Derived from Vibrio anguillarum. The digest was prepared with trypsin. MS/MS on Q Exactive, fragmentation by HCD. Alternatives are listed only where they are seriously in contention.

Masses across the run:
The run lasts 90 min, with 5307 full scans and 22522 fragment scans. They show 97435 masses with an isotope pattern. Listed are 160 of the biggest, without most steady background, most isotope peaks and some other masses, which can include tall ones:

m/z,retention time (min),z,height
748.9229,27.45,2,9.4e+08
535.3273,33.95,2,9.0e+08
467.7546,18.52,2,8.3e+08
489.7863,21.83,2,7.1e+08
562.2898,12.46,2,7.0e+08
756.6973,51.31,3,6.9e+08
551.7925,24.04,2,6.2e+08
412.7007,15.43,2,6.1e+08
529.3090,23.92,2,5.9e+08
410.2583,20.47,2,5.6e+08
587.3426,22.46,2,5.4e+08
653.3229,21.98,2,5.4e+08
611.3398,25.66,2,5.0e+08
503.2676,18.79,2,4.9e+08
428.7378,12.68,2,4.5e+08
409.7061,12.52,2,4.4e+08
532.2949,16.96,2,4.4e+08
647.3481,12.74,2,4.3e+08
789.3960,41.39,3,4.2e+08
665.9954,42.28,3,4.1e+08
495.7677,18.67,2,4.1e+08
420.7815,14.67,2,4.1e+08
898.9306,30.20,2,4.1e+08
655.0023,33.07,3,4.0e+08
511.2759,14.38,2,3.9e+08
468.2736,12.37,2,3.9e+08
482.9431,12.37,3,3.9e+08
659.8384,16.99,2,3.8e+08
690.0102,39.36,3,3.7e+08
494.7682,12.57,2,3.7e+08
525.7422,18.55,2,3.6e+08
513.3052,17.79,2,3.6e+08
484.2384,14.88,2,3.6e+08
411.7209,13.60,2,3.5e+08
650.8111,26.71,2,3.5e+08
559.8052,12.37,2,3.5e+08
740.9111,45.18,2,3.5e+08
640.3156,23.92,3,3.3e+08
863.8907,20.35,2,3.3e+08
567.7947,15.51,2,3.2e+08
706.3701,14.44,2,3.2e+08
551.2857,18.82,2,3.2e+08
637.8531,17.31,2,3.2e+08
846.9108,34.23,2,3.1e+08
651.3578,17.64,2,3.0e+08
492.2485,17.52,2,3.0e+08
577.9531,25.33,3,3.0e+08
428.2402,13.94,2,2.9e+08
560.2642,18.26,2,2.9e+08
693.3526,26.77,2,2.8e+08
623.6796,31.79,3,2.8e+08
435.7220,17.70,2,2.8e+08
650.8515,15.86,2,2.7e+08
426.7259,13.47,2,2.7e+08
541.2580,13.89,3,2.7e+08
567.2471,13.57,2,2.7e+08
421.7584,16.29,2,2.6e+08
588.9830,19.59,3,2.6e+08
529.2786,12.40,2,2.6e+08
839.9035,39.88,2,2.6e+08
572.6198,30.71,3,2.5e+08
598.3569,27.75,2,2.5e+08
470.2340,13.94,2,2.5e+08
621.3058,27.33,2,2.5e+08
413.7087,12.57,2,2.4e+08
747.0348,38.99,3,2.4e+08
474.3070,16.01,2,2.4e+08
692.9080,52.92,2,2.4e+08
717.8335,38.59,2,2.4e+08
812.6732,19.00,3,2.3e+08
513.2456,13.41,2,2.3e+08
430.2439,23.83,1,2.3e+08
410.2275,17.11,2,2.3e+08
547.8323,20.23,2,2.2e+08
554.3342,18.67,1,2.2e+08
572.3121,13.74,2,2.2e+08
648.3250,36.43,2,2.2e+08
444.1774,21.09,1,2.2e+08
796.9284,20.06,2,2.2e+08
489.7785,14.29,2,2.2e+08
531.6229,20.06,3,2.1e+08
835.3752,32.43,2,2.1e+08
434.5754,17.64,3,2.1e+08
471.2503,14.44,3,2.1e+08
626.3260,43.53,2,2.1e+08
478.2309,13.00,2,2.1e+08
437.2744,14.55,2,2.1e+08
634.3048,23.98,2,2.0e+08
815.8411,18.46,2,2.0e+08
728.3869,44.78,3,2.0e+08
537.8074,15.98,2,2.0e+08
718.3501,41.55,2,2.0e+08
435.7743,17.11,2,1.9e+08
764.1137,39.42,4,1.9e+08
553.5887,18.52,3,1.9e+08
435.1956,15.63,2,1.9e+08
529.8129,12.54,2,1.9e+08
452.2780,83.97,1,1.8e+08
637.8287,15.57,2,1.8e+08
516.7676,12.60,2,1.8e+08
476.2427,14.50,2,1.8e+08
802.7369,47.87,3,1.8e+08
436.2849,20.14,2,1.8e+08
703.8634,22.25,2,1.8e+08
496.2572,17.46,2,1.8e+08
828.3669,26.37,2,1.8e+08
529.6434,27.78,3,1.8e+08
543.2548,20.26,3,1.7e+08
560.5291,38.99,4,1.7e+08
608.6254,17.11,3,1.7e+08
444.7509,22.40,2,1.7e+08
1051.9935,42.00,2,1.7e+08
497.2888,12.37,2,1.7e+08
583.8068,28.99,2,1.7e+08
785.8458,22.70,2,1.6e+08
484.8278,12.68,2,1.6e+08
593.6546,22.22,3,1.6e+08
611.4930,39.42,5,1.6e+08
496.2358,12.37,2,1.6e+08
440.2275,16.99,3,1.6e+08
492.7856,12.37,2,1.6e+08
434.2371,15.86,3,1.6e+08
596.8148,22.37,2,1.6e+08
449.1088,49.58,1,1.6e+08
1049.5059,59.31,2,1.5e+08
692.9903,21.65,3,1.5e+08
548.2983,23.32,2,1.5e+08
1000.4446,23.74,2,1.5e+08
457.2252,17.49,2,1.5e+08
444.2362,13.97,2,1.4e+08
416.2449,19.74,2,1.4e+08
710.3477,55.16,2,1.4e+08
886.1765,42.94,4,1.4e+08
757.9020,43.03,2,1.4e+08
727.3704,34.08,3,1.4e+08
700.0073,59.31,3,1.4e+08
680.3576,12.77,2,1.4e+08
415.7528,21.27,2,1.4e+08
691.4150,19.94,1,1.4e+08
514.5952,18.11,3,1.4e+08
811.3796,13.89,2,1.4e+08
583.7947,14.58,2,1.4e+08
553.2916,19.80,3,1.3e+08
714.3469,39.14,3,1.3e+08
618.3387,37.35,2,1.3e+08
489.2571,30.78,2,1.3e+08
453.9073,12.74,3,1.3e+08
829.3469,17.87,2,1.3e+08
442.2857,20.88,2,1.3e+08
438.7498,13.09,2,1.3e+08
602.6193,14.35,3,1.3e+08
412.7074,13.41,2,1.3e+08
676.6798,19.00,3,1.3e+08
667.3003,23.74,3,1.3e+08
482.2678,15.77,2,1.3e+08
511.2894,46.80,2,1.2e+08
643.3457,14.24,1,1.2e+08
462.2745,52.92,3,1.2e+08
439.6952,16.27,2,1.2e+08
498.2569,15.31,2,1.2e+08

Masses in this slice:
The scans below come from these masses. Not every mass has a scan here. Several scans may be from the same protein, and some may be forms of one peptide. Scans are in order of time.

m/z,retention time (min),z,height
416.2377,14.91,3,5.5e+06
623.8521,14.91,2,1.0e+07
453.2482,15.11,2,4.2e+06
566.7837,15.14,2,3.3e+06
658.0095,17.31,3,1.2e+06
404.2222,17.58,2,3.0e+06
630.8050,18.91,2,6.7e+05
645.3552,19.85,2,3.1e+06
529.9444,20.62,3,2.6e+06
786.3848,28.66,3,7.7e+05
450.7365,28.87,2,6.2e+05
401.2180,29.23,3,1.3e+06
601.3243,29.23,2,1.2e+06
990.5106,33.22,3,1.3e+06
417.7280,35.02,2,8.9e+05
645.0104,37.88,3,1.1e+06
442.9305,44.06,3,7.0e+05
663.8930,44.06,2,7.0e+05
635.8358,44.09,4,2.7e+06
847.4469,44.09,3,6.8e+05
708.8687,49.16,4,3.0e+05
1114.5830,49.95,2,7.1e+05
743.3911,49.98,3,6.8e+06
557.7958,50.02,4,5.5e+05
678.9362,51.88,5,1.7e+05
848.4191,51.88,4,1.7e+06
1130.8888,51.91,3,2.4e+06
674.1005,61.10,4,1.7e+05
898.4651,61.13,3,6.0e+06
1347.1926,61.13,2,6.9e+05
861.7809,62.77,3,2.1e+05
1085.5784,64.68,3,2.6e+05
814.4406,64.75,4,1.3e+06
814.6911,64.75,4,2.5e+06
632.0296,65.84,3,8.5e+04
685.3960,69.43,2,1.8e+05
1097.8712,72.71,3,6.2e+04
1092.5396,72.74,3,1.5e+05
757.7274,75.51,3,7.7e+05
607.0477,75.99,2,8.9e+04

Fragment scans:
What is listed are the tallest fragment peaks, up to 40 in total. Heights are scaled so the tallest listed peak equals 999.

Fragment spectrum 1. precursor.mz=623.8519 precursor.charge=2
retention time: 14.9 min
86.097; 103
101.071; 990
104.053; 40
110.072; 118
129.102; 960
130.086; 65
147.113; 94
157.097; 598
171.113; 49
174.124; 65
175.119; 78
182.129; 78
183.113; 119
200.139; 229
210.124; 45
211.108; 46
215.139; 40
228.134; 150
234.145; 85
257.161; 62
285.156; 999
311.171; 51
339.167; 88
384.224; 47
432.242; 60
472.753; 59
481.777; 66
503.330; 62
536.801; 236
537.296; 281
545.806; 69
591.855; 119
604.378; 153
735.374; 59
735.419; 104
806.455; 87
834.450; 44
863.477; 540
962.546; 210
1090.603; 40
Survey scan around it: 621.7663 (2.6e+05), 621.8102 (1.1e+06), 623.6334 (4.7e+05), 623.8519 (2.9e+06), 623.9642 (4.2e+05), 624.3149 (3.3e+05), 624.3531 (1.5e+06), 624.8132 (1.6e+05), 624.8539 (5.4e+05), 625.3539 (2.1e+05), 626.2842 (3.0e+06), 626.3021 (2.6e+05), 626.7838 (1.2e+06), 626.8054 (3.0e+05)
Annotated peaks:
147.113  y1 +K
503.330  y4 +SLR
604.378  y5 +T
735.419  y6 +M
806.455  y7 +A
863.477  y8 +G
432.242  y8^2
962.546  y9 +V
481.777  y9^2
1090.603  y10 +Q
545.806  y10^2
157.097  b2 +GV
285.156  b3 +Q
384.224  b4 +V
130.086  y1-NH3
536.801  y10-H2O^2
537.296  y10-NH3^2
129.102  a2
257.161  a3
200.139  internal VQ-CO
228.134  internal VQ
86.097  imm L/I
101.071  imm Q
104.053  imm M
Proposed peptide: GVQVGAMTSLRK
Assignment confidence: 0.99

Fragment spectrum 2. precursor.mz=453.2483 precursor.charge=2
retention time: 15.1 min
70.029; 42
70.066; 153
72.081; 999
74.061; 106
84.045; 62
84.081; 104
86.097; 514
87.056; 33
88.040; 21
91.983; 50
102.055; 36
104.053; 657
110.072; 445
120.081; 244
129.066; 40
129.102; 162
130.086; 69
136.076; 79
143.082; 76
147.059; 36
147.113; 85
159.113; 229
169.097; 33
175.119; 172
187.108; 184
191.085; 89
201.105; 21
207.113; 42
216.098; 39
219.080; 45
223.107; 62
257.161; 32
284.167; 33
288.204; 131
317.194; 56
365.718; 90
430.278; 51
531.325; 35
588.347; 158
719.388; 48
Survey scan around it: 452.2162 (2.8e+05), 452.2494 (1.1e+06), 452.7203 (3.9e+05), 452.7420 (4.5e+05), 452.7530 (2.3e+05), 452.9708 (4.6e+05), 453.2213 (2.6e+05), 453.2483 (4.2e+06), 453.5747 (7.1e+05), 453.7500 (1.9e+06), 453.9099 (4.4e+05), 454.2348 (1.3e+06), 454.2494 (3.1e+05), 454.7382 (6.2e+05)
Annotated peaks:
175.119  y1 +R
317.194  y3 +AA
430.278  y4 +I
531.325  y5 +T
588.347  y6 +G
719.388  y7 +M
187.108  b2 +VS
257.161  y5-H2O^2
169.097  b2-H2O
159.113  a2
143.082  internal AA
191.085  internal SM-CO
219.080  internal SM
72.081  imm V
74.061  imm T
86.097  imm L/I
104.053  imm M
Proposed peptide: VSMGTIAAR
Assignment confidence: 0.99

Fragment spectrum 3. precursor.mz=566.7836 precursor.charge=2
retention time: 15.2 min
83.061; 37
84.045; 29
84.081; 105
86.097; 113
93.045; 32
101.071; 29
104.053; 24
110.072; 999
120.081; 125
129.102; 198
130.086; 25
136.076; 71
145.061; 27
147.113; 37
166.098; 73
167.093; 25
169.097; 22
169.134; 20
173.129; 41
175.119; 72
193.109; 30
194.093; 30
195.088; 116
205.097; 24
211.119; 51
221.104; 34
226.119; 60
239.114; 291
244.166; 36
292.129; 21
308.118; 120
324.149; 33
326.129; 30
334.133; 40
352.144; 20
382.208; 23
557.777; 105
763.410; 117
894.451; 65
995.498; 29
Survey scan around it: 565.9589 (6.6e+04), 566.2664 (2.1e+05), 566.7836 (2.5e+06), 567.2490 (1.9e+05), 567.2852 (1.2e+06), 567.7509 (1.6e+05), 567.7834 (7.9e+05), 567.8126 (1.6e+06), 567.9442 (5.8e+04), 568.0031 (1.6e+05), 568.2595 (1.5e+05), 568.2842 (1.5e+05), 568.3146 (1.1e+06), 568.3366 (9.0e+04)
Annotated peaks:
175.119  y1 +R
763.410  y7
382.208  y7^2
894.451  y8 +M
995.498  y9 +T
239.114  b2 +HT
221.104  b2-H2O
352.144  b3-H2O
211.119  a2
557.777  prec-H2O^2
169.097  internal PA
104.053  imm M
110.072  imm H
120.081  imm F
Proposed peptide: HTMPASVFSR
Assignment confidence: 0.90

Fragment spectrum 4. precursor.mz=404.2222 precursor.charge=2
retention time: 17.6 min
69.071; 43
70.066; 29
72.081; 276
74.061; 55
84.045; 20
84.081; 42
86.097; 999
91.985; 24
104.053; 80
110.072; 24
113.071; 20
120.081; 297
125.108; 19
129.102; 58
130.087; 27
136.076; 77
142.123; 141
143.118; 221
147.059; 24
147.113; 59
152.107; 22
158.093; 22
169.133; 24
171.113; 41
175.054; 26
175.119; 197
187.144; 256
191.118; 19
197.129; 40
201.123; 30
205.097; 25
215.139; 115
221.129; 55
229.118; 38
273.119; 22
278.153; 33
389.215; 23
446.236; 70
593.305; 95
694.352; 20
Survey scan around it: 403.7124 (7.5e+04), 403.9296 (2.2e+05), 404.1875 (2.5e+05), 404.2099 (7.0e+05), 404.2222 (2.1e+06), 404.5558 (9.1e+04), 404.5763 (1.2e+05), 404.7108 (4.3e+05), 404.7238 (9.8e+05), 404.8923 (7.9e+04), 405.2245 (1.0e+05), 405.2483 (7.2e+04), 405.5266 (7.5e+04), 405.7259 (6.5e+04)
Annotated peaks:
175.119  y1 +R
389.215  y3 +VD
446.236  y4 +G
593.305  y5 +F
694.352  y6 +T
215.139  b2 +IT
158.093  y1-NH3
273.119  y2-NH3
197.129  b2-H2O
187.144  a2
205.097  internal FG
72.081  imm V
74.061  imm T
86.097  imm L/I
120.081  imm F
Proposed peptide: ITFGVDR
Assignment confidence: 0.99

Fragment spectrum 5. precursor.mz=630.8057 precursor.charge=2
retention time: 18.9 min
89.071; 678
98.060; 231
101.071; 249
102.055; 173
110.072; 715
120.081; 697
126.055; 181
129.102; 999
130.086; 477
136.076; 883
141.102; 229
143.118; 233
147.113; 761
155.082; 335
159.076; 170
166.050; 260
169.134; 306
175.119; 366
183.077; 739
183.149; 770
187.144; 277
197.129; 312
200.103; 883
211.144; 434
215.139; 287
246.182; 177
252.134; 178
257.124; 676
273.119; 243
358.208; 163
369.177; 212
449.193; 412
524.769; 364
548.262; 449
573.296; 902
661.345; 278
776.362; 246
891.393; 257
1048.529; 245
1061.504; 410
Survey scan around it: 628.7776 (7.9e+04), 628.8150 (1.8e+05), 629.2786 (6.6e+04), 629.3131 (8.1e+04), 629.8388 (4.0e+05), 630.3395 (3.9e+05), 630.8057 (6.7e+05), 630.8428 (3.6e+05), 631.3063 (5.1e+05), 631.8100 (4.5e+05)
Annotated peaks:
175.119  y1 +R
449.193  y3 +C(cam)N
548.262  y4 +V
661.345  y5 +I
891.393  y7 +DD
1061.504  y9 +GL
200.103  b2 +AQ
257.124  b3 +G
183.077  b2-NH3
101.071  imm Q
Proposed peptide: AQGLDDIVC(cam)NR
Assignment confidence: 0.99

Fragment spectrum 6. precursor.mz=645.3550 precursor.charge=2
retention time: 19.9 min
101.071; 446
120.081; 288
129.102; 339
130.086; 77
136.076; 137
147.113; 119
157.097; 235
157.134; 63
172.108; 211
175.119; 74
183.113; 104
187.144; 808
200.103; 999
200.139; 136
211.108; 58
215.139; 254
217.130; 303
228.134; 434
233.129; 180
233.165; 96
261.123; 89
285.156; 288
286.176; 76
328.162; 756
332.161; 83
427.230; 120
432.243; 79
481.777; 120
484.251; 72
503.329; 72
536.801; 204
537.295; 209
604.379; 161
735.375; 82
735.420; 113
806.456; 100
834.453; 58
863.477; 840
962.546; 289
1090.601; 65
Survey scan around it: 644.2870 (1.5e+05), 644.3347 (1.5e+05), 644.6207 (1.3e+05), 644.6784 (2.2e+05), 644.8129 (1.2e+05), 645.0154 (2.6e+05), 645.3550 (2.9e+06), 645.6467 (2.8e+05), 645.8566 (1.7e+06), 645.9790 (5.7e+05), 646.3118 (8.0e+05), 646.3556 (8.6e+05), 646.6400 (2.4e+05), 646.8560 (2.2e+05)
Against scan 1, the neutral mass is about 43.01 Da heavier. Recurring here: that scan's y5, y6, y7, y8, y8^2, y9, y9^2 and y10. Moved by the same mass: that scan's b2 to 200.103, b3 to 328.162, b4 to 427.230.
Annotated peaks:
147.113  y1 +K
503.329  y4 +SLR
604.379  y5 +T
735.420  y6 +M
806.456  y7 +A
863.477  y8 +G
432.243  y8^2
962.546  y9 +V
481.777  y9^2
1090.601  y10 +Q
200.103  b2 +(carb)-GV
328.162  b3 +Q
427.230  b4 +V
484.251  b5 +G
129.102  y1-H2O
130.086  y1-NH3
536.801  y10-H2O^2
537.295  y10-NH3^2
172.108  a2
157.097  internal VG
200.139  internal VQ-CO
228.134  internal VQ
285.156  internal QVG
101.071  imm Q
Proposed peptide: (carb)-GVQVGAMTSLRK
Assignment confidence: 0.85

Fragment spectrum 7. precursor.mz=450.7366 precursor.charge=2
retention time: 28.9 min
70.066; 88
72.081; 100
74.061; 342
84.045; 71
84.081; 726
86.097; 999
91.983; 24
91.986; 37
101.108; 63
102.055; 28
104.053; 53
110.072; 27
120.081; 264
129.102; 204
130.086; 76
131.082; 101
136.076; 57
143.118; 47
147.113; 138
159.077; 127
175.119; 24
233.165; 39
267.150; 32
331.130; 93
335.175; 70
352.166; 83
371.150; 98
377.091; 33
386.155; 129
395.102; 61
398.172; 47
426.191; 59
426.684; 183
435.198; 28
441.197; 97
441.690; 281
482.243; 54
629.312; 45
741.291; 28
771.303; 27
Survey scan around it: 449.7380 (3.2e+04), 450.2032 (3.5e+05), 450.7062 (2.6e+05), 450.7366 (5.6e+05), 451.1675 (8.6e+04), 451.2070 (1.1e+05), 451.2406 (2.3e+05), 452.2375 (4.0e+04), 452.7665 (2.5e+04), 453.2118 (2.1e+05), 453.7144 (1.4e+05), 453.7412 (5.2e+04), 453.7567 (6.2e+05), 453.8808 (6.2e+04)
Annotated peaks:
147.113  y1 +K
335.175  y3 +GM
482.243  y4 +F
629.312  y5 +F
159.077  b2 +TG
129.102  y1-H2O
130.086  y1-NH3
74.061  a1
131.082  a2
352.166  internal FFG
84.081  imm K-NH3
86.097  imm L/I
101.108  imm K
104.053  imm M
120.081  imm F
Proposed peptide: TGIFFGMK
Assignment confidence: 0.99

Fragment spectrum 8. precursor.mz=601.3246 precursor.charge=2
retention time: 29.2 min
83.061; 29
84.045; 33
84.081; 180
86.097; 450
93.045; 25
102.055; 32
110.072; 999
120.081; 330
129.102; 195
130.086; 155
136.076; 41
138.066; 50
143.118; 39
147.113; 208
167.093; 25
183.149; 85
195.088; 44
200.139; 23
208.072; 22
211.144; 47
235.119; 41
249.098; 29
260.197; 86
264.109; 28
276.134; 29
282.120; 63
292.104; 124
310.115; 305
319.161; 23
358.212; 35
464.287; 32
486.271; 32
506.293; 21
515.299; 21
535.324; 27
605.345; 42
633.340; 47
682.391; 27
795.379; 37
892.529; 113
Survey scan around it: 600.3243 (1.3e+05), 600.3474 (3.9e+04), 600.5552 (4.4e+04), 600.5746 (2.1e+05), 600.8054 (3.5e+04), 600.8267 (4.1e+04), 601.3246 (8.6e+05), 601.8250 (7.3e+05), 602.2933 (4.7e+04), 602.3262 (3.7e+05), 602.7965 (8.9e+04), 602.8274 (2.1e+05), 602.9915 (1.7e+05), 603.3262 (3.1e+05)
Annotated peaks:
147.113  y1 +K
260.197  y2 +I
464.287  y4 +GF
535.324  y5 +A
682.391  y6 +F
892.529  y8 +PL
515.299  y9^2 +H
310.115  b3 +DGH
795.379  b8
129.102  y1-H2O
130.086  y1-NH3
292.104  b3-H2O
282.120  a3
167.093  internal GH-CO
183.149  internal PL-CO
195.088  internal GH
211.144  internal PL
235.119  internal HP
276.134  internal FAG
358.212  internal PLF
486.271  internal PLFAG
633.340  internal PLFAGF
84.081  imm K-NH3
86.097  imm L/I
110.072  imm H
120.081  imm F
Proposed peptide: DGHPLFAGFIK
Assignment confidence: 0.99

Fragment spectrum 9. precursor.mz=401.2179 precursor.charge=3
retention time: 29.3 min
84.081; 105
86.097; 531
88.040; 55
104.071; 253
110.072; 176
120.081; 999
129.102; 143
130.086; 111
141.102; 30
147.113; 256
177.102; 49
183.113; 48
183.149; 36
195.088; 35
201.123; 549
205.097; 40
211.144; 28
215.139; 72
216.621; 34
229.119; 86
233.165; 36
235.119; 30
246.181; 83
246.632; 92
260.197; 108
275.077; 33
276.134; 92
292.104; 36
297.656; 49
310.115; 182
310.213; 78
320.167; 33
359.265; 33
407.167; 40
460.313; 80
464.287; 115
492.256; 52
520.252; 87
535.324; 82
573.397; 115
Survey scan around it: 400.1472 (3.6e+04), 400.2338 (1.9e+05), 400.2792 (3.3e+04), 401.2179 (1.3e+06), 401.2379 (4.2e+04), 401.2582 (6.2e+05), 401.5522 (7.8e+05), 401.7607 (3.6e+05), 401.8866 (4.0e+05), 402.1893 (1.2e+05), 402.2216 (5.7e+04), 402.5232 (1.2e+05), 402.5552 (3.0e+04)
The same neutral mass as scan 8, at another charge and at about the same time. The peaks in common include that scan's b3, y1, y2, y4 and y5.
Annotated peaks:
147.113  y1 +K
260.197  y2 +I
464.287  y4 +GF
535.324  y5 +A
310.115  b3 +DGH
407.167  b4 +P
520.252  b5 +L
129.102  y1-H2O
130.086  y1-NH3
292.104  b3-H2O
88.040  a1
492.256  a5
177.102  internal GF-CO
183.149  internal PL-CO
195.088  internal GH
205.097  internal GF
211.144  internal PL
235.119  internal HP
276.134  internal FAG
84.081  imm K-NH3
86.097  imm L/I
110.072  imm H
120.081  imm F
Proposed peptide: DGHPLFAGFIK
Assignment confidence: 0.99

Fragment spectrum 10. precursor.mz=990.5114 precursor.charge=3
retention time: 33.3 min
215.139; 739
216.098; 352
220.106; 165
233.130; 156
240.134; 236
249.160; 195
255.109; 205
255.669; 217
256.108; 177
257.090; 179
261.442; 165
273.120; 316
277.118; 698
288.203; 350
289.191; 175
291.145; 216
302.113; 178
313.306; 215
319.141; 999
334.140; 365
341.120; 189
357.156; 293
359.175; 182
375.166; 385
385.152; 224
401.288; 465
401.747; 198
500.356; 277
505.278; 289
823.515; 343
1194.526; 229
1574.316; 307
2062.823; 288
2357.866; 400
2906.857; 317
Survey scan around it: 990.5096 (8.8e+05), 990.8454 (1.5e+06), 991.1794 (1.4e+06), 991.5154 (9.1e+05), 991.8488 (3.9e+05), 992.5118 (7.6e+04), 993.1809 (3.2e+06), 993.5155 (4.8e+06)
Annotated peaks:
288.203  y2 +IR
401.288  y3 +L
500.356  y4 +V
823.515  y7 +HSV
215.139  b2 +LT
255.109  internal TNG-H2O
273.120  internal TNG
319.141  internal NGF
334.140  internal GFE
Proposed peptide: LTNGFEVTSYIGGEGHNLQEHSVVLIR
Assignment confidence: 0.60

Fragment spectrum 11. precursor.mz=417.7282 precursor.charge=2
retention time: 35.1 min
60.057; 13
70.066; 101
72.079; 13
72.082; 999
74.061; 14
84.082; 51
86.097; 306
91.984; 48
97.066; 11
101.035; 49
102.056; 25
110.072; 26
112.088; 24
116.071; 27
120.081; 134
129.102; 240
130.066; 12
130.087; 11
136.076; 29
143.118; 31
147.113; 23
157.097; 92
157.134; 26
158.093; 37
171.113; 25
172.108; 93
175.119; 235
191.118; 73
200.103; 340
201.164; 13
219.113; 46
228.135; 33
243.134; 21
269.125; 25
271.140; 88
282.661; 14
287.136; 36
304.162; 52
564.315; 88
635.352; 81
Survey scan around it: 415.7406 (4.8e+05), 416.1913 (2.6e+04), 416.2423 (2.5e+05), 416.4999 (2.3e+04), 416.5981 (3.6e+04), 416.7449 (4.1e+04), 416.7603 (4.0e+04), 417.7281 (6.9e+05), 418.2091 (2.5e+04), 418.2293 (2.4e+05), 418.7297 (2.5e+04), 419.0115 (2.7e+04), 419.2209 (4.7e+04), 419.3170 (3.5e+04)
Annotated peaks:
175.119  y1 +R
304.162  y2 +E
564.315  y4 +FL
282.661  y4^2
635.352  y5 +A
101.035  b1 +(carb)-G
200.103  b2 +V
271.140  b3 +A
158.093  y1-NH3
287.136  y2-NH3
172.108  a2
143.118  internal VA-CO
171.113  internal VA
191.118  internal AF-CO
219.113  internal AF
243.134  internal LE
72.082  imm V
86.097  imm L/I
102.056  imm E
112.088  imm R-NH3
120.081  imm F
Proposed peptide: (carb)-GVAFLER
Assignment confidence: 0.85

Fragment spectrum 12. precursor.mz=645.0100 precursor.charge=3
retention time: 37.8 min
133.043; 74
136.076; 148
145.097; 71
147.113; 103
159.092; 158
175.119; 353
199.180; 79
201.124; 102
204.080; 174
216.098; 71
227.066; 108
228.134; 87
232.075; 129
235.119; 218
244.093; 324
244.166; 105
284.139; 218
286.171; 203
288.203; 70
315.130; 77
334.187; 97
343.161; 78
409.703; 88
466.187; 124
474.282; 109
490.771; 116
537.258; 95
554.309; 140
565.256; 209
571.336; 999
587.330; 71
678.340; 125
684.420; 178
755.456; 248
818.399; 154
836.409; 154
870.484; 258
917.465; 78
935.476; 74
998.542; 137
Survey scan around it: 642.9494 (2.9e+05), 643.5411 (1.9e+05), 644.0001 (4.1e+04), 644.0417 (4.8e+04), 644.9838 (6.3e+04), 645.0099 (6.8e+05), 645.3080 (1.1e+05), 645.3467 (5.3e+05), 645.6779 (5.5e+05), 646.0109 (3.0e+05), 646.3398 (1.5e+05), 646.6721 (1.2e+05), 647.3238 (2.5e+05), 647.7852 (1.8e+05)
Annotated peaks:
175.119  y1 +R
288.203  y2 +L
474.282  y3 +W
571.336  y4 +P
286.171  y4^2
684.420  y5 +L
755.456  y6 +A
870.484  y7 +D
998.542  y8 +Q
232.075  b2 +C(cam)A
466.187  b4 +PH
565.256  b5 +V
678.340  b6 +I
836.409  b8 +GT
935.476  b9 +V
554.309  y4-NH3
490.771  y8-H2O^2
818.399  b8-H2O
409.703  b8-H2O^2
917.465  b9-H2O
133.043  a1
204.080  a2
537.258  a5
201.124  internal TV
216.098  internal QD-CO
228.134  internal VQ
235.119  internal PH
244.093  internal QD
284.139  internal PW
315.130  internal QDA
334.187  internal PHV
343.161  internal VQD
159.092  imm W
Proposed peptide: C(cam)APHVIGTVQDALPWLR
Assignment confidence: 0.99

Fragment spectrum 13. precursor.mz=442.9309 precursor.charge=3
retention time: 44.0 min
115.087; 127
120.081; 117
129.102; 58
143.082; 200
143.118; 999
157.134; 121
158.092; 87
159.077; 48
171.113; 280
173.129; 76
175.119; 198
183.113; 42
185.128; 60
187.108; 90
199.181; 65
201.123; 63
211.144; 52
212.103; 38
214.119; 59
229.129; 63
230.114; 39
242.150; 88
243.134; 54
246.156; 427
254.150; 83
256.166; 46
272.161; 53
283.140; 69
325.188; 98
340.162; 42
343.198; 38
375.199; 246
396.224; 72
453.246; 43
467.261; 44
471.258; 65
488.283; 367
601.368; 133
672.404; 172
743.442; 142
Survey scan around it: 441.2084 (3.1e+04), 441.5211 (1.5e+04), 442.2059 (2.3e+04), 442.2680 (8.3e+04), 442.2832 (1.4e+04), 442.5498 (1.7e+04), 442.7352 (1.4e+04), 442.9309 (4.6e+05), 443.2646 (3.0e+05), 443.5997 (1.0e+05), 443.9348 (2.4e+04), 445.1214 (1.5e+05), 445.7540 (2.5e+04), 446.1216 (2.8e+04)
Annotated peaks:
175.119  y1 +R
246.156  y2 +A
375.199  y3 +E
488.283  y4 +L
601.368  y5 +I
672.404  y6 +A
743.442  y7 +A
171.113  b2 +GI
242.150  b3 +A
471.258  b6 +AAS
158.092  y1-NH3
229.129  y2-NH3
453.246  b6-H2O
143.118  a2
115.087  internal AA-CO
143.082  internal AA
157.134  internal IA-CO
159.077  internal AS
173.129  internal SL-CO
183.113  internal SL-H2O
185.128  internal IA
201.123  internal SL
212.103  internal AAS-H2O
214.119  internal AAA
230.114  internal AAS
243.134  internal LE
254.150  internal ASL-H2O
256.166  internal IAA
272.161  internal ASL
343.198  internal AASL
Proposed peptide: GIAAASLAAILEAR
Assignment confidence: 0.99

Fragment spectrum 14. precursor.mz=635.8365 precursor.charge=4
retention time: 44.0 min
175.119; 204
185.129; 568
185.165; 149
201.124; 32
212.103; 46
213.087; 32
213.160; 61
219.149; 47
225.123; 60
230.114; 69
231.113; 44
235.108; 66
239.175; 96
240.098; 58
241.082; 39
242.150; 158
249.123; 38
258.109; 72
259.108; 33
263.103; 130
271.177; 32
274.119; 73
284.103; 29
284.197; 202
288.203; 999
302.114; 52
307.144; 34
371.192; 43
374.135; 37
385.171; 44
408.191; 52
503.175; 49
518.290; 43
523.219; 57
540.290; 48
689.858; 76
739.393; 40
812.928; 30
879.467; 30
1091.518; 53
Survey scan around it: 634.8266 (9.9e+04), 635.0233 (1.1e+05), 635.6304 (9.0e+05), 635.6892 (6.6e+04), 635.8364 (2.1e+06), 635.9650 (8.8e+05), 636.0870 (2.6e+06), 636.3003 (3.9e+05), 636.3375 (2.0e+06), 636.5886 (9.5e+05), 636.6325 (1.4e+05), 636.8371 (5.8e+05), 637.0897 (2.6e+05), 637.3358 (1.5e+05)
Annotated peaks:
175.119  y1 +R
288.203  y2 +L
540.290  y4 +HD
879.467  y7 +PLE
518.290  y8^2 +R
689.858  y11^2 +VED
739.393  y12^2 +V
812.928  y13^2 +F
185.129  b2 +LA
284.197  b3 +V
271.177  y2-NH3
185.165  internal VL-CO
213.160  internal VL
230.114  internal QE-CO
235.108  internal FD-CO
240.098  internal QE-H2O
242.150  internal LQ
258.109  internal QE
263.103  internal FD
371.192  internal LQE
Proposed peptide: LAVLQEFDFVVEDRPLEHDLR
Assignment confidence: 0.99

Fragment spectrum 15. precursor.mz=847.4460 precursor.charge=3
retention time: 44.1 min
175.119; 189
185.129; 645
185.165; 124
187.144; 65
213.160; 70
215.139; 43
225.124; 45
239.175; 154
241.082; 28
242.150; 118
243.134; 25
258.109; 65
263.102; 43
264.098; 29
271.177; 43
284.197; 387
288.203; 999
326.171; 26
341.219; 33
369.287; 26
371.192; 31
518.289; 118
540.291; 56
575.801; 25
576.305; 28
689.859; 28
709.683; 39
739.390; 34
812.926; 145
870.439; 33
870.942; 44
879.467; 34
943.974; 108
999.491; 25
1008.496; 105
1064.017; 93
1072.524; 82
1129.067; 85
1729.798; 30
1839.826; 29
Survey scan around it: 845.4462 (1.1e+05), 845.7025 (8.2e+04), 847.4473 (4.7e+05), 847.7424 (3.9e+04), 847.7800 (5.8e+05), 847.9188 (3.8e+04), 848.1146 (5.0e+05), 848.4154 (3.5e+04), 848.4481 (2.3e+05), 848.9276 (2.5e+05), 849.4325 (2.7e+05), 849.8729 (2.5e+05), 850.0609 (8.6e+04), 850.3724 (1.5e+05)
The same neutral mass as scan 14, in a different charge state and at about the same time. Shared peaks include that scan's y1, y2, y4, y7, y8^2, y11^2, y12^2 and y13^2.
Annotated peaks:
175.119  y1 +R
288.203  y2 +L
540.291  y4 +HD
879.467  y7 +PLE
518.289  y8^2 +R
575.801  y9^2 +D
689.859  y11^2 +VE
739.390  y12^2 +V
812.926  y13^2 +F
870.439  y14^2 +D
943.974  y15^2 +F
1008.496  y16^2 +E
1072.524  y17^2 +Q
1129.067  y18^2 +L
185.129  b2 +LA
284.197  b3 +V
271.177  y2-NH3
999.491  y16-H2O^2
1064.017  y17-NH3^2
185.165  internal VL-CO
213.160  internal VL
215.139  internal LE-CO
225.124  internal LE-H2O
242.150  internal LQ
243.134  internal LE
258.109  internal QE
263.102  internal FD
341.219  internal VLQ
371.192  internal LQE
576.305  y9^2 isotope
870.942  y14^2 isotope
Proposed peptide: LAVLQEFDFVVEDRPLEHDLR
Assignment confidence: 0.99

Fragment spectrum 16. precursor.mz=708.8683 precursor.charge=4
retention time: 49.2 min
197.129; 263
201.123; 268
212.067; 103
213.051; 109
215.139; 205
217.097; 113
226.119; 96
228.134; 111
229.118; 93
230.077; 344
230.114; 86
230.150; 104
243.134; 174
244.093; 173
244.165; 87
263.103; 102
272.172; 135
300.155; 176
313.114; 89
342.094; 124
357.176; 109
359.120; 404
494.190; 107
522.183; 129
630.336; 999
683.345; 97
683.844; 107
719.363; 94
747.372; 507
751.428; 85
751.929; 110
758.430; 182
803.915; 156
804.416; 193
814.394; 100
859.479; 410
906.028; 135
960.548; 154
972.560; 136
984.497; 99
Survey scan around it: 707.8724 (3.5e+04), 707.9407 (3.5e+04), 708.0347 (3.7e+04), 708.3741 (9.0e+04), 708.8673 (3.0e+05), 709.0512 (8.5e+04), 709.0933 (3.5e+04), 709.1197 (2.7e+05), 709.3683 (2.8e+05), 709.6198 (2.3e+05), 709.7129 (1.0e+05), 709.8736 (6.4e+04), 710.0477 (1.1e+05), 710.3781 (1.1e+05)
Annotated peaks:
272.172  y2 +PR
630.336  y5 +PFN
758.430  y6 +K
859.479  y7 +T
972.560  y8 +I
683.345  y11^2 +DDY
747.372  y13^2 +GA
803.915  y14^2 +I
230.077  b2 +DN
359.120  b3 +E
814.394  b7
984.497  b9 +LG
212.067  b2-H2O
213.051  b2-NH3
342.094  b3-NH3
197.129  internal IT-H2O
201.123  internal EV-CO
215.139  internal IT
229.118  internal EV
230.150  internal TK
243.134  internal LE
244.093  internal NE
300.155  internal GLE
357.176  internal IGAD
683.844  y11^2 isotope
804.416  y14^2 isotope
Proposed peptide: DNEVDKILGLEIGADDYITKPFNPR
Assignment confidence: 0.99

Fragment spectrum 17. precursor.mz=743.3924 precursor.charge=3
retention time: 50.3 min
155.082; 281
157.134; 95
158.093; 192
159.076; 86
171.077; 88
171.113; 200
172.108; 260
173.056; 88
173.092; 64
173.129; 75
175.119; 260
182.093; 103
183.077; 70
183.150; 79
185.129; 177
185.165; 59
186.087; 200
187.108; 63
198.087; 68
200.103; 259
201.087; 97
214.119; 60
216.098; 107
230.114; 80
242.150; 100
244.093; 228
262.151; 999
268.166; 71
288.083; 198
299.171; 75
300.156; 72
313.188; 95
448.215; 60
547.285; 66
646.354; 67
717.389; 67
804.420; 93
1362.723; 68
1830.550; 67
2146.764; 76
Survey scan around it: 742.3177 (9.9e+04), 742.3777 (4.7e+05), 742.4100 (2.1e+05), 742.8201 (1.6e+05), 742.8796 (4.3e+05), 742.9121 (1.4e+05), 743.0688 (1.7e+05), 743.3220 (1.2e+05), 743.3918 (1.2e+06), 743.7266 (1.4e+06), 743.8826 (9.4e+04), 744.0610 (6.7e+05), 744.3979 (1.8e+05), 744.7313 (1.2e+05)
Annotated peaks:
175.119  y1 +R
262.151  y2 +S
448.215  y4 +AD
547.285  y5 +V
646.354  y6 +V
717.389  y7 +A
804.420  y8 +S
200.103  b2 +QA
313.188  b3 +I
158.093  y1-NH3
216.098  y4-NH3^2
182.093  b2-H2O
183.077  b2-NH3
172.108  a2
157.134  internal AI-CO
159.076  internal AS
171.113  internal VA
173.092  internal AE-CO
185.129  internal AI
201.087  internal AE
214.119  internal VN
230.114  internal AAS
242.150  internal GAL
244.093  internal NE
300.156  internal VAE
Proposed peptide: QAIVAEVNEAASGALSAVVADSR
Assignment confidence: 0.90

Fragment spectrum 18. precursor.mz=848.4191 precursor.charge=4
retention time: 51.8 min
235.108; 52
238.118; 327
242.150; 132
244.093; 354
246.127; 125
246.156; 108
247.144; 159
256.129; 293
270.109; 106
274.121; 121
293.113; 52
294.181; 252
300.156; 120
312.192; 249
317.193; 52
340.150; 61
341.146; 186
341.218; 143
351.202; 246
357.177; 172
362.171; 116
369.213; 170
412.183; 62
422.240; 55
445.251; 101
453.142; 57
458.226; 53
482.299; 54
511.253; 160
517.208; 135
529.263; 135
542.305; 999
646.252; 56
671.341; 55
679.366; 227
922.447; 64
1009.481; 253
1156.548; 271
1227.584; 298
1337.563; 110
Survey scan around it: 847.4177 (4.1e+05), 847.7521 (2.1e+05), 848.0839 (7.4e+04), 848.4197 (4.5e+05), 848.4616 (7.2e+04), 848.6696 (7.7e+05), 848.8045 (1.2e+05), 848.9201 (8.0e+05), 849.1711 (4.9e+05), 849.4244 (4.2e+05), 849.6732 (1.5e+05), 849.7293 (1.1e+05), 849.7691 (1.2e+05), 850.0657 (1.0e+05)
Annotated peaks:
246.156  y2 +AR
317.193  y3 +A
445.251  y5 +GA
542.305  y6 +P
679.366  y7 +H
922.447  y9 +NE
1009.481  y10 +S
1156.548  y11 +F
1227.584  y12 +A
300.156  b3 +AVE
357.177  b4 +G
458.226  b5 +T
529.263  b6 +A
1337.563  b12
511.253  b6-H2O
235.108  internal AY
238.118  internal GPT-H2O
242.150  internal LQ
244.093  internal QD
246.127  internal C(cam)L-CO
247.144  internal VF
256.129  internal GPT
274.121  internal C(cam)L
293.113  internal YE
294.181  internal PTL-H2O
312.192  internal PTL
362.171  internal DVF
369.213  internal GPTL
453.142  internal YEC(cam)
517.208  internal C(cam)LQD
Proposed peptide: AVEGTAYEC(cam)LQDVFVGPTLIAFSNEHPGAAAR
Assignment confidence: 0.90

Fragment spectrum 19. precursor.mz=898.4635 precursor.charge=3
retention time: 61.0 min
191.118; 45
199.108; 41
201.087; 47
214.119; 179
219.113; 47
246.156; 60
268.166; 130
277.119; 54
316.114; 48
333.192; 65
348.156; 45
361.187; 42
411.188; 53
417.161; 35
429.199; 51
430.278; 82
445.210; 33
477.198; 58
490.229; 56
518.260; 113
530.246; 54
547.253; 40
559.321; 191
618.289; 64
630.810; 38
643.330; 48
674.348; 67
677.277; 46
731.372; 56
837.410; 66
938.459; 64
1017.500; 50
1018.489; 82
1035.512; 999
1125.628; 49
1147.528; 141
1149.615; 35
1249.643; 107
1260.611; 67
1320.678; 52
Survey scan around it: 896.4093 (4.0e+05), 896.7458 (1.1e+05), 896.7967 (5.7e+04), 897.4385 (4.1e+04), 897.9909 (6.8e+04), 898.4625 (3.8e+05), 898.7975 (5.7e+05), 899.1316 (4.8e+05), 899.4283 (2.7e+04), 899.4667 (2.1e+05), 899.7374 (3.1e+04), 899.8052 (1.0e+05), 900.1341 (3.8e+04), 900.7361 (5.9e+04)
Annotated peaks:
246.156  y2 +AR
430.278  y4 +AI
559.321  y5 +E
674.348  y6 +D
837.410  y7 +Y
938.459  y8 +T
1035.512  y9 +P
518.260  y9^2
1249.643  y11 +TL
1320.678  y12 +A
214.119  b3 +AAA
361.187  b4 +F
490.229  b5 +E
547.253  b6 +G
618.289  b7 +A
731.372  b8 +L
1018.489  b11 +TDA
1147.528  b12 +E
1260.611  b13 +L
1017.500  y9-H2O
333.192  a4
191.118  internal AF-CO
199.108  internal PT
201.087  internal AE
219.113  internal AF
277.119  internal FE
316.114  internal DAE
348.156  internal AFE
417.161  internal TDAE
429.199  internal DAEL
477.198  internal PTYD
677.277  internal PTYDEA
Proposed peptide: AAAFEGALTDAELLATLPTYDEAIAR
Assignment confidence: 0.99

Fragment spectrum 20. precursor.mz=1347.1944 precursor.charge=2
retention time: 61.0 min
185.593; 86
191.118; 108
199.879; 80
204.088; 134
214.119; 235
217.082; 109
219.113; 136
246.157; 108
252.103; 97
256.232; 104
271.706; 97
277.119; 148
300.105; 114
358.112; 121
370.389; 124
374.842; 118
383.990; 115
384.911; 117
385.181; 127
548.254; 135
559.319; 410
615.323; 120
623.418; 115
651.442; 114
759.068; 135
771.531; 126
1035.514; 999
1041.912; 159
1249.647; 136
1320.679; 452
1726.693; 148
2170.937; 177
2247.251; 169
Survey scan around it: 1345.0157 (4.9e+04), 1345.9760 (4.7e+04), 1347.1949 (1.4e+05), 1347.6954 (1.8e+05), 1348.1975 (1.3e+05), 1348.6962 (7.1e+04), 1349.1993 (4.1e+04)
Same neutral mass as scan 19, in a different charge state and at about the same time. Shared peaks include scan 19's b3, y2, y5, y9, y11 and y12.
Annotated peaks:
246.157  y2 +AR
559.319  y5 +EAI
1035.514  y9
1249.647  y11 +TL
1320.679  y12 +A
214.119  b3 +AAA
191.118  internal AF-CO
217.082  internal TD
219.113  internal AF
277.119  internal FE
Proposed peptide: AAAFEGALTDAELLATLPTYDEAIAR
Assignment confidence: 0.60

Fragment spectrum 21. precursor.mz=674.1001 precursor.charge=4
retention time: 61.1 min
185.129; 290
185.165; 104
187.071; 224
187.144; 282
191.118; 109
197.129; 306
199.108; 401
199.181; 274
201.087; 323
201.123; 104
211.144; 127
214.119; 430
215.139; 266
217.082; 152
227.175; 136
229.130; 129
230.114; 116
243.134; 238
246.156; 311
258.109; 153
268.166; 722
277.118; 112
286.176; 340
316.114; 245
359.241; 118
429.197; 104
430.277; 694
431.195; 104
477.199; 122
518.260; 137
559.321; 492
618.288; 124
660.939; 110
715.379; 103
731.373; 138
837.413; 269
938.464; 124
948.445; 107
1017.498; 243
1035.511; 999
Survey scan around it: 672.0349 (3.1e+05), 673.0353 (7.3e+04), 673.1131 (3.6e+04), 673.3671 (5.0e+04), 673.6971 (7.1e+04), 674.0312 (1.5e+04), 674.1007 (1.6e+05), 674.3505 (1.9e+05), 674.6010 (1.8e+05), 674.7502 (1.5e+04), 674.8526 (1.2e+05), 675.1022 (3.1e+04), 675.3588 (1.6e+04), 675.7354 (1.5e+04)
Same neutral mass as scan 19, at another charge and at about the same time. Recurring here: scan 19's b8, y2, y4, y5, y7, y8, y9 and y9^2.
Annotated peaks:
246.156  y2 +AR
359.241  y3 +I
430.277  y4 +A
559.321  y5 +E
837.413  y7 +YD
938.464  y8 +T
1035.511  y9 +P
518.260  y9^2
214.119  b3 +AAA
618.288  b7
731.373  b8 +L
229.130  y2-NH3
1017.498  y9-H2O
185.129  internal AL
187.071  internal EG
187.144  internal LT-CO
197.129  internal LT-H2O
199.108  internal PT
199.181  internal LL-CO
201.087  internal AE
211.144  internal LP
215.139  internal LT
217.082  internal TD
227.175  internal LL
243.134  internal EL
258.109  internal EGA
268.166  internal ALT-H2O
277.118  internal FE
286.176  internal ALT
316.114  internal DAE
429.197  internal DAEL
477.199  internal PTYD
Proposed peptide: AAAFEGALTDAELLATLPTYDEAIAR
Assignment confidence: 0.90

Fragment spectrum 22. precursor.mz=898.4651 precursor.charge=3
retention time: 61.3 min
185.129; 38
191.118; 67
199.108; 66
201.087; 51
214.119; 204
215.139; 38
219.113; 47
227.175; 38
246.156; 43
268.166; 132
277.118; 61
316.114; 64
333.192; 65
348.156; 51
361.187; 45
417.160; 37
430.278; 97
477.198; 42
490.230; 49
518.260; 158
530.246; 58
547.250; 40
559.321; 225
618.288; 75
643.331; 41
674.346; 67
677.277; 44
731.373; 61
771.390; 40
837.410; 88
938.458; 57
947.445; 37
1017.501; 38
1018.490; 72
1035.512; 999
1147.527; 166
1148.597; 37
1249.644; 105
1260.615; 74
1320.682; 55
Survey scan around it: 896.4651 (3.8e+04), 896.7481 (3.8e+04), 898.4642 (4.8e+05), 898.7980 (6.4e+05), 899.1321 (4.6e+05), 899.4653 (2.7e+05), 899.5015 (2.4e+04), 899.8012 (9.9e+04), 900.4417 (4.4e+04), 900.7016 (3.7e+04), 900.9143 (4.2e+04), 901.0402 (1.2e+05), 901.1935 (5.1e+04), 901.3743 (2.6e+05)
Same neutral mass as scan 21, at another charge and at about the same time. Recurring here: that scan's b8, y2, y4, y5, y7, y8, y9 and y9^2.
Annotated peaks:
246.156  y2 +AR
430.278  y4 +AI
559.321  y5 +E
674.346  y6 +D
837.410  y7 +Y
938.458  y8 +T
1035.512  y9 +P
518.260  y9^2
1148.597  y10 +L
1249.644  y11 +T
1320.682  y12 +A
214.119  b3 +AAA
361.187  b4 +F
490.230  b5 +E
547.250  b6 +G
618.288  b7 +A
731.373  b8 +L
947.445  b10 +TD
1018.490  b11 +A
1147.527  b12 +E
1260.615  b13 +L
1017.501  y9-H2O
333.192  a4
185.129  internal AL
191.118  internal AF-CO
199.108  internal PT
201.087  internal AE
215.139  internal LT
219.113  internal AF
227.175  internal LL
277.118  internal FE
316.114  internal DAE
348.156  internal AFE
417.160  internal TDAE
477.198  internal PTYD
677.277  internal PTYDEA
Proposed peptide: AAAFEGALTDAELLATLPTYDEAIAR
Assignment confidence: 0.99

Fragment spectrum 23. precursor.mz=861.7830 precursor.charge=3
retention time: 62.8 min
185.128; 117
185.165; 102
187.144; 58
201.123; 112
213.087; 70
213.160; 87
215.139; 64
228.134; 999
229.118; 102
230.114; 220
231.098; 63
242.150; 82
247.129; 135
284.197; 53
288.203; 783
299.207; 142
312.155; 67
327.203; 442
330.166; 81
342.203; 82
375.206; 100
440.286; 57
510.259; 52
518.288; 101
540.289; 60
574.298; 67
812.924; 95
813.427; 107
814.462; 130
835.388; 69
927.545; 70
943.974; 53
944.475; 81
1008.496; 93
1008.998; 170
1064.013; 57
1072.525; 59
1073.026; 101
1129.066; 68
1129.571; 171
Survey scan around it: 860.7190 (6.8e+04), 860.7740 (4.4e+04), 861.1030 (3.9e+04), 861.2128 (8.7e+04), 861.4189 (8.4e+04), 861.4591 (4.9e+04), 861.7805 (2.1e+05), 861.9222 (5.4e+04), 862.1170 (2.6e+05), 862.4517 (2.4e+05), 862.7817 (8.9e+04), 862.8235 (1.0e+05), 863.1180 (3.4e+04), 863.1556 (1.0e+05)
Annotated peaks:
288.203  y2 +LR
540.289  y4 +HD
518.288  y8^2
812.924  y13^2
943.974  y15^2 +FD
1008.496  y16^2 +E
1072.525  y17^2 +Q
1129.066  y18^2 +L
228.134  b2 +(carb)-LA
327.203  b3 +V
440.286  b4 +L
1064.013  y17-NH3^2
299.207  a3
185.165  internal VL-CO
201.123  internal VE-CO
213.160  internal VL
229.118  internal VE
242.150  internal LQ
284.197  internal AVL
813.427  y13^2 isotope
944.475  y15^2 isotope
1008.998  y16^2 isotope
1073.026  y17^2 isotope
1129.571  y18^2 isotope
Proposed peptide: (carb)-LAVLQEFDFVVEDRPLEHDLR
Assignment confidence: 0.40

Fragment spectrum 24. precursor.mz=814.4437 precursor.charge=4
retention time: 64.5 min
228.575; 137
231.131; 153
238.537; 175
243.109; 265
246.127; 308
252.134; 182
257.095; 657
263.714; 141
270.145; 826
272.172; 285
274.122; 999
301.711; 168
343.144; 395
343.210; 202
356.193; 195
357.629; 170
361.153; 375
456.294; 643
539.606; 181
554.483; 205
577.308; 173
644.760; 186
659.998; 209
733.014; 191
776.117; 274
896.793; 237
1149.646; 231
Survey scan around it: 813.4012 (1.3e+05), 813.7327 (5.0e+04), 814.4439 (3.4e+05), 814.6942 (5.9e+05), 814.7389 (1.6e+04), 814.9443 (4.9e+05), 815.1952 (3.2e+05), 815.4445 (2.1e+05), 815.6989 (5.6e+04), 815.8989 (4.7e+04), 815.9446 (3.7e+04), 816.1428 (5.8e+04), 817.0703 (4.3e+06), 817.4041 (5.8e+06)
Annotated peaks:
272.172  y2 +PR
343.210  y3 +A
456.294  y4 +I
1149.646  y10
274.122  b2 +LC(cam)
361.153  b3 +S
343.144  b3-H2O
246.127  a2
243.109  internal NQ
356.193  internal LNQ
Proposed peptide: LC(cam)SLAQGVSGVSHELLNQIVTLINHDIAPR
Assignment confidence: 0.60

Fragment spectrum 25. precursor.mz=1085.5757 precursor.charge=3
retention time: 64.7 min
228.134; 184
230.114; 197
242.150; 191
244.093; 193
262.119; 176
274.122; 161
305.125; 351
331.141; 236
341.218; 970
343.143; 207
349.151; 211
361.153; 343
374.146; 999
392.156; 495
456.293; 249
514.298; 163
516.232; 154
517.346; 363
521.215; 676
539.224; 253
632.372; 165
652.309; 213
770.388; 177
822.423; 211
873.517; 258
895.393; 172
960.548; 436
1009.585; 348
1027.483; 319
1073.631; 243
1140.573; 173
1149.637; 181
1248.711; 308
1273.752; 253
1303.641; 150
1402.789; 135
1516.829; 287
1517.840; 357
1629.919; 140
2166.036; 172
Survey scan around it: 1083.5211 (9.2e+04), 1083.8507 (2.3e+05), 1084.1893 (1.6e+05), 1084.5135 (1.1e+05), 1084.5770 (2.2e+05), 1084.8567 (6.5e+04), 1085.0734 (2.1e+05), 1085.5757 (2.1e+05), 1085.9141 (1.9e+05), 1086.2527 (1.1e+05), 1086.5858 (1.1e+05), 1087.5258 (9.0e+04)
Annotated peaks:
456.293  y4
822.423  y7 +NHD
1149.637  y10 +TLI
1248.711  y11 +V
274.122  b2 +LC(cam)
361.153  b3 +S
343.143  b3-H2O
Proposed peptide: LC(cam)SLAQGVSGVSHELLNQIVTLINHDIAPR
Assignment confidence: 0.60

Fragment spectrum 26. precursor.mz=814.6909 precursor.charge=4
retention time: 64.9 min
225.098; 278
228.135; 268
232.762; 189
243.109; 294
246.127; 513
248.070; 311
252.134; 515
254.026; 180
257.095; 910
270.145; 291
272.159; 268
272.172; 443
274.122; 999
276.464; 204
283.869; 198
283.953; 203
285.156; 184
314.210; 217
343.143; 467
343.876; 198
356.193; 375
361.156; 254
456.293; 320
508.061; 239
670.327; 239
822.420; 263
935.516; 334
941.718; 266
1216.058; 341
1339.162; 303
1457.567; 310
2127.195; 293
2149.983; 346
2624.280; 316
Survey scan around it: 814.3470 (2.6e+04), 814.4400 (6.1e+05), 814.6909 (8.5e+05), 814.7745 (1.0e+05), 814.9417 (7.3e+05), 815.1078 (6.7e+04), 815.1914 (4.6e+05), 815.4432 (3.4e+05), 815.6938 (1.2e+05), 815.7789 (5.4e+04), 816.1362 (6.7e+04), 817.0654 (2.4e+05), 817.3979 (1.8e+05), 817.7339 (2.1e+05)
Annotated peaks:
272.172  y2 +PR
456.293  y4 +IA
822.420  y7 +NHD
935.516  y8 +I
274.122  b2 +LC(cam)
361.156  b3 +S
343.143  b3-H2O
246.127  a2
272.159  internal SLA
285.156  internal QGV
314.210  internal IVT
356.193  internal LNQ
Proposed peptide: LC(cam)SLAQGVSGVSHELLNQIVTLINHDIAPR selected as M+1
Assignment confidence: 0.55

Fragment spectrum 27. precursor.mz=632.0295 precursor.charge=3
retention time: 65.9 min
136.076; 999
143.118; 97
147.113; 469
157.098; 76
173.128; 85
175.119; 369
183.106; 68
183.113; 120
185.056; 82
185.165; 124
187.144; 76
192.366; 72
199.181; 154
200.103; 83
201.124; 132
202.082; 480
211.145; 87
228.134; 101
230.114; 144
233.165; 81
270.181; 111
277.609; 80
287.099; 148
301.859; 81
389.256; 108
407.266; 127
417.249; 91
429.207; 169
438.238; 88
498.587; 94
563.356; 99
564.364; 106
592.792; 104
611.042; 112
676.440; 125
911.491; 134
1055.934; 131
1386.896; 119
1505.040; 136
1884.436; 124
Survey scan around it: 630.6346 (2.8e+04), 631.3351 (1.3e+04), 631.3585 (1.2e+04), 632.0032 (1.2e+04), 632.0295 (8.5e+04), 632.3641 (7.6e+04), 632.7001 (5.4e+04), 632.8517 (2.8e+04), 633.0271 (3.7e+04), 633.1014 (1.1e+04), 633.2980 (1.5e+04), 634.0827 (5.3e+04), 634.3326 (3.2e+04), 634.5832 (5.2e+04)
Annotated peaks:
147.113  y1 +K
407.266  y3 +FI
563.356  y5 +GV
676.440  y6 +I
202.082  b2 +SN
429.207  b4 +LN
389.256  y3-H2O
185.056  b2-NH3
157.098  internal GV
228.134  internal NL
270.181  internal IGV
417.249  internal IGVF
136.076  imm Y
Proposed peptide: SNLNVVIYSDIIGVFIK
Assignment confidence: 0.90

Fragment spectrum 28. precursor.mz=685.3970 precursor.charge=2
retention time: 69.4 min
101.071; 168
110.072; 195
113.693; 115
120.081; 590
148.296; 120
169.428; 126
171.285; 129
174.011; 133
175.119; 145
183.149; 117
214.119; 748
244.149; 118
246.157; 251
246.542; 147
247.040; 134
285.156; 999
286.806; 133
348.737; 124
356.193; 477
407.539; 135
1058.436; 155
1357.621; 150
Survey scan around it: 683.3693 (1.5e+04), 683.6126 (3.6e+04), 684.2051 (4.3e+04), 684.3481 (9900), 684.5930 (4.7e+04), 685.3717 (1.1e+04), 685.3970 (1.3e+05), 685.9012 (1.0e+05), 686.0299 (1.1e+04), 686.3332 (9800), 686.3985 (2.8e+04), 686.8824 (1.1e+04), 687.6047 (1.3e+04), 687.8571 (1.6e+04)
Annotated peaks:
175.119  y1 +R
246.157  y2 +A
214.119  b2 +(carb)-GI
285.156  b3 +A
356.193  b4 +A
Proposed peptide: (carb)-GIAAASLAAILEAR
Assignment confidence: 0.40

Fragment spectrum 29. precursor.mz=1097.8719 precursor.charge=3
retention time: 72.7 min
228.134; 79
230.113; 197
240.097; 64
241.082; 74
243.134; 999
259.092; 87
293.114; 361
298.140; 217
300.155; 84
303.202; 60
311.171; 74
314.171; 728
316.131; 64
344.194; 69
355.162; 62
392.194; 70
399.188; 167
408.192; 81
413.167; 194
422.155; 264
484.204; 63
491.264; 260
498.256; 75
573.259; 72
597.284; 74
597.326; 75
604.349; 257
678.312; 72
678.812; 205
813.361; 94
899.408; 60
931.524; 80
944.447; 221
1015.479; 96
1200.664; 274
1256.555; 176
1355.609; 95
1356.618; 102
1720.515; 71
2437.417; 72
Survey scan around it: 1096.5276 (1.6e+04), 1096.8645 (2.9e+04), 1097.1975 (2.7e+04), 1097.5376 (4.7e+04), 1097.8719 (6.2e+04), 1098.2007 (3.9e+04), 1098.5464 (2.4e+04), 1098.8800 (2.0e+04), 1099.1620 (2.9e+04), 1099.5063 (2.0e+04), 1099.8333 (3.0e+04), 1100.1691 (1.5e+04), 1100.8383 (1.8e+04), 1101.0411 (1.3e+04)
Annotated peaks:
303.202  y3 +VGK
491.264  y5 +GM
604.349  y6 +I
931.524  y9 +EVV
1200.664  y12 +PTA
298.140  b3 +APE
484.204  b5 +AD
597.284  b6 +L
813.361  b8 +SE
300.155  internal ADL
399.188  internal PTAE
413.167  internal PEAD
422.155  internal YEE
498.256  internal PTAEV
597.326  internal PTAEVV
Proposed peptide: APEADLSEW(ox)EQVIYEEANPTAEVVIGMVGK selected as M+1
Assignment confidence: 0.75
Other contenders: APEADLSEWEQVIYEEANP(ox)TAEVVIGMVGK selected as M+1, probability 0.15
The peaks do not settle the modification site.

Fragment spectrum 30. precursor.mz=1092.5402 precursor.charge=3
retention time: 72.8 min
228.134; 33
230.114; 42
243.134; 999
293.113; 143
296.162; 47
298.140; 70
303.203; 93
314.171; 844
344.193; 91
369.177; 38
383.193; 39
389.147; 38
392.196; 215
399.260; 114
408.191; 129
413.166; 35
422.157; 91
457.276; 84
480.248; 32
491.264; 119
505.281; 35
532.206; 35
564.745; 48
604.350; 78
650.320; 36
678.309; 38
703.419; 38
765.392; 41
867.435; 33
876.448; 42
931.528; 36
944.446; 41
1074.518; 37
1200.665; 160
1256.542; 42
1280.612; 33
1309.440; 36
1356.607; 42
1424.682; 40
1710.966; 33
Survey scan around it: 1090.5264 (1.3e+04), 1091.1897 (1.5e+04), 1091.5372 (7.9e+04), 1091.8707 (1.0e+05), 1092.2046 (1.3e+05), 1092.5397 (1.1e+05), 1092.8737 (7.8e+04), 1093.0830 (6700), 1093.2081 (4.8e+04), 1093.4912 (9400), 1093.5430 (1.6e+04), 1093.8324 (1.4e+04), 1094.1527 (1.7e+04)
Annotated peaks:
303.203  y3 +VGK
491.264  y5 +GM
604.350  y6 +I
703.419  y7 +V
931.528  y9 +EV
1200.665  y12 +PTA
298.140  b3 +APE
369.177  b4 +A
1256.542  b11
Proposed peptide: APEADLSEWEQVIYEEANPTAEVVIGMVGK selected as M+1
Assignment confidence: 0.90

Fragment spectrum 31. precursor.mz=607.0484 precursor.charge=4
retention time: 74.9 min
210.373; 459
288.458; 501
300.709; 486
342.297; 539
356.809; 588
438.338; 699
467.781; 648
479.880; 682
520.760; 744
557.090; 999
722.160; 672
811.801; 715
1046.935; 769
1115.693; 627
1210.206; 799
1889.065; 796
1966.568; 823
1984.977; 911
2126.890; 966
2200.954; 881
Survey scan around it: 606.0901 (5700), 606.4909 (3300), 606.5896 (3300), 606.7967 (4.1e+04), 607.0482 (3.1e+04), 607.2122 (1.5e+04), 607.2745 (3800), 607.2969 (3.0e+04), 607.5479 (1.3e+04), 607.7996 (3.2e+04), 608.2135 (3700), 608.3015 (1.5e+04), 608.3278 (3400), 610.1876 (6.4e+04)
Annotated peaks: no ion series assigned
Proposed peptide: none found

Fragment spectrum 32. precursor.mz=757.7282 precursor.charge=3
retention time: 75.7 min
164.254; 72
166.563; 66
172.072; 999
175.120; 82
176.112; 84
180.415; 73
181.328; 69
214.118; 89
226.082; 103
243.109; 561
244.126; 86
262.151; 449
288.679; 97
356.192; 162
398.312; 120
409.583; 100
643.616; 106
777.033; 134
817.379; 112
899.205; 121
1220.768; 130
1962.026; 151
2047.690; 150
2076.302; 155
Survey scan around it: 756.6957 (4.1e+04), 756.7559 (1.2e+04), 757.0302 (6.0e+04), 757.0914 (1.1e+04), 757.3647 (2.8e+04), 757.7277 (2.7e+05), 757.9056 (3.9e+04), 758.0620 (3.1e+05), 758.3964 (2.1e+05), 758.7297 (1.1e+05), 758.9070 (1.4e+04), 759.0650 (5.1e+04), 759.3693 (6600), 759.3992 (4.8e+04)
Annotated peaks:
175.120  y1 +R
262.151  y2 +S
172.072  b1 +(carb)-Q
243.109  b2 +A
356.192  b3 +I
226.082  b2-NH3
214.118  internal VN
Proposed peptide: (carb)-QAIVAEVNEAASGALSAVVADSR
Assignment confidence: 0.40

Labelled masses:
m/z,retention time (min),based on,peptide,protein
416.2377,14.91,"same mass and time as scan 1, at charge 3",GVQVGAMTSLRK,rplJ
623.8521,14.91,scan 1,GVQVGAMTSLRK,rplJ
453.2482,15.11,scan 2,VSMGTIAAR,tyrosine ammonia-lyase (A0A289GBA2)
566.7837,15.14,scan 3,HTMPASVFSR,tyrosine ammonia-lyase (A0A289GBA2)
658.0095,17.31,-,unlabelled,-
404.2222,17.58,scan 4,ITFGVDR,tyrosine ammonia-lyase (A0A289GBA2)
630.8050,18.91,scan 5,AQGLDDIVC(cam)NR,pyrG
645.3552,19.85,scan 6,(carb)-GVQVGAMTSLRK,rplJ
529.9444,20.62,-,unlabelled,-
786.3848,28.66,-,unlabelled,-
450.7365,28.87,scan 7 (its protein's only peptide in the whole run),TGIFFGMK,trpB (rests on one peptide)
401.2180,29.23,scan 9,DGHPLFAGFIK,pyrG
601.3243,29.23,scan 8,DGHPLFAGFIK,pyrG
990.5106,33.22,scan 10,LTNGFEVTSYIGGEGHNLQEHSVVLIR (uncertain),"rpsL, if the peptide is right"
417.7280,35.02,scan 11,(carb)-GVAFLER,tyrosine ammonia-lyase (A0A289GBA2)
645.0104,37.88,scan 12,C(cam)APHVIGTVQDALPWLR,tyrosine ammonia-lyase (A0A289GBA2)
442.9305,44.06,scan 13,GIAAASLAAILEAR,pyrG
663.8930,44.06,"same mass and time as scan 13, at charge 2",GIAAASLAAILEAR,pyrG
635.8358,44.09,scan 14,LAVLQEFDFVVEDRPLEHDLR,tyrosine ammonia-lyase (A0A289GBA2)
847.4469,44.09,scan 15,LAVLQEFDFVVEDRPLEHDLR,tyrosine ammonia-lyase (A0A289GBA2)
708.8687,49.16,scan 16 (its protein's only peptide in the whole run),DNEVDKILGLEIGADDYITKPFNPR,arcA (rests on one peptide)
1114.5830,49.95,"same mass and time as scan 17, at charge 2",QAIVAEVNEAASGALSAVVADSR,rplJ
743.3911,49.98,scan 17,QAIVAEVNEAASGALSAVVADSR,rplJ
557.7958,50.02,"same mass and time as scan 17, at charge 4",QAIVAEVNEAASGALSAVVADSR,rplJ
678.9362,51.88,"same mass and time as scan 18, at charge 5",AVEGTAYEC(cam)LQDVFVGPTLIAFSNEHPGAAAR,rplJ
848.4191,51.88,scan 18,AVEGTAYEC(cam)LQDVFVGPTLIAFSNEHPGAAAR,rplJ
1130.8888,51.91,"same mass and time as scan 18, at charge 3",AVEGTAYEC(cam)LQDVFVGPTLIAFSNEHPGAAAR,rplJ
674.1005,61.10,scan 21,AAAFEGALTDAELLATLPTYDEAIAR,rplJ
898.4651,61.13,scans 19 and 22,AAAFEGALTDAELLATLPTYDEAIAR,rplJ
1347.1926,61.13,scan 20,AAAFEGALTDAELLATLPTYDEAIAR (uncertain),"rplJ, if the peptide is right"
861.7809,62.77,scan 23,(carb)-LAVLQEFDFVVEDRPLEHDLR (only a guess),"tyrosine ammonia-lyase (A0A289GBA2), if the peptide is right"
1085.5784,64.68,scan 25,LC(cam)SLAQGVSGVSHELLNQIVTLINHDIAPR (uncertain),"tyrosine ammonia-lyase (A0A289GBA2), if the peptide is right"
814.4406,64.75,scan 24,LC(cam)SLAQGVSGVSHELLNQIVTLINHDIAPR (uncertain),"tyrosine ammonia-lyase (A0A289GBA2), if the peptide is right"
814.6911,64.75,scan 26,LC(cam)SLAQGVSGVSHELLNQIVTLINHDIAPR selected as M+1 (uncertain),"tyrosine ammonia-lyase (A0A289GBA2), if the peptide is right"
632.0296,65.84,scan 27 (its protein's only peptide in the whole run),SNLNVVIYSDIIGVFIK,Adenylate/guanylate cyclase domain-containing protein (A0AAW4AXK1) (rests on one peptide)
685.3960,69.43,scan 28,(carb)-GIAAASLAAILEAR (only a guess),"pyrG, if the peptide is right"
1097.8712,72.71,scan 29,APEADLSEW(ox)EQVIYEEANPTAEVVIGMVGK selected as M+1 (site uncertain),pyrG
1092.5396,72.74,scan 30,APEADLSEWEQVIYEEANPTAEVVIGMVGK selected as M+1,pyrG
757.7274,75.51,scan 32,(carb)-QAIVAEVNEAASGALSAVVADSR (only a guess),"rplJ, if the peptide is right"
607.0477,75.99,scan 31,unlabelled,-

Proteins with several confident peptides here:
- Scans 1, 6, 17, 18, 19, 21 and 22: 4 peptides of Large ribosomal subunit protein uL10 (rplJ, A0A191W0Z5). These scans cover residues 9-43, 63-94 and 110-135 of its 162 residues. Scans 20 and 32 may belong here too.
- Scans 2, 3, 4, 11, 12, 14 and 15: 6 peptides of tyrosine ammonia-lyase (DYL72_02035, A0A289GBA2). These scans cover residues 9-15, 45-51, 287-303, 406-415, 425-433 and 480-500 of its 514 residues. Scans 23, 24, 25 and 26 may belong here too.
- Scans 5, 8, 9, 13, 29 and 30: 4 peptides of CTP synthase (pyrG, A0A289GEX4). These scans cover residues 19-32, 253-263, 268-297 and 524-534 of its 546 residues. Scan 28 may belong here too.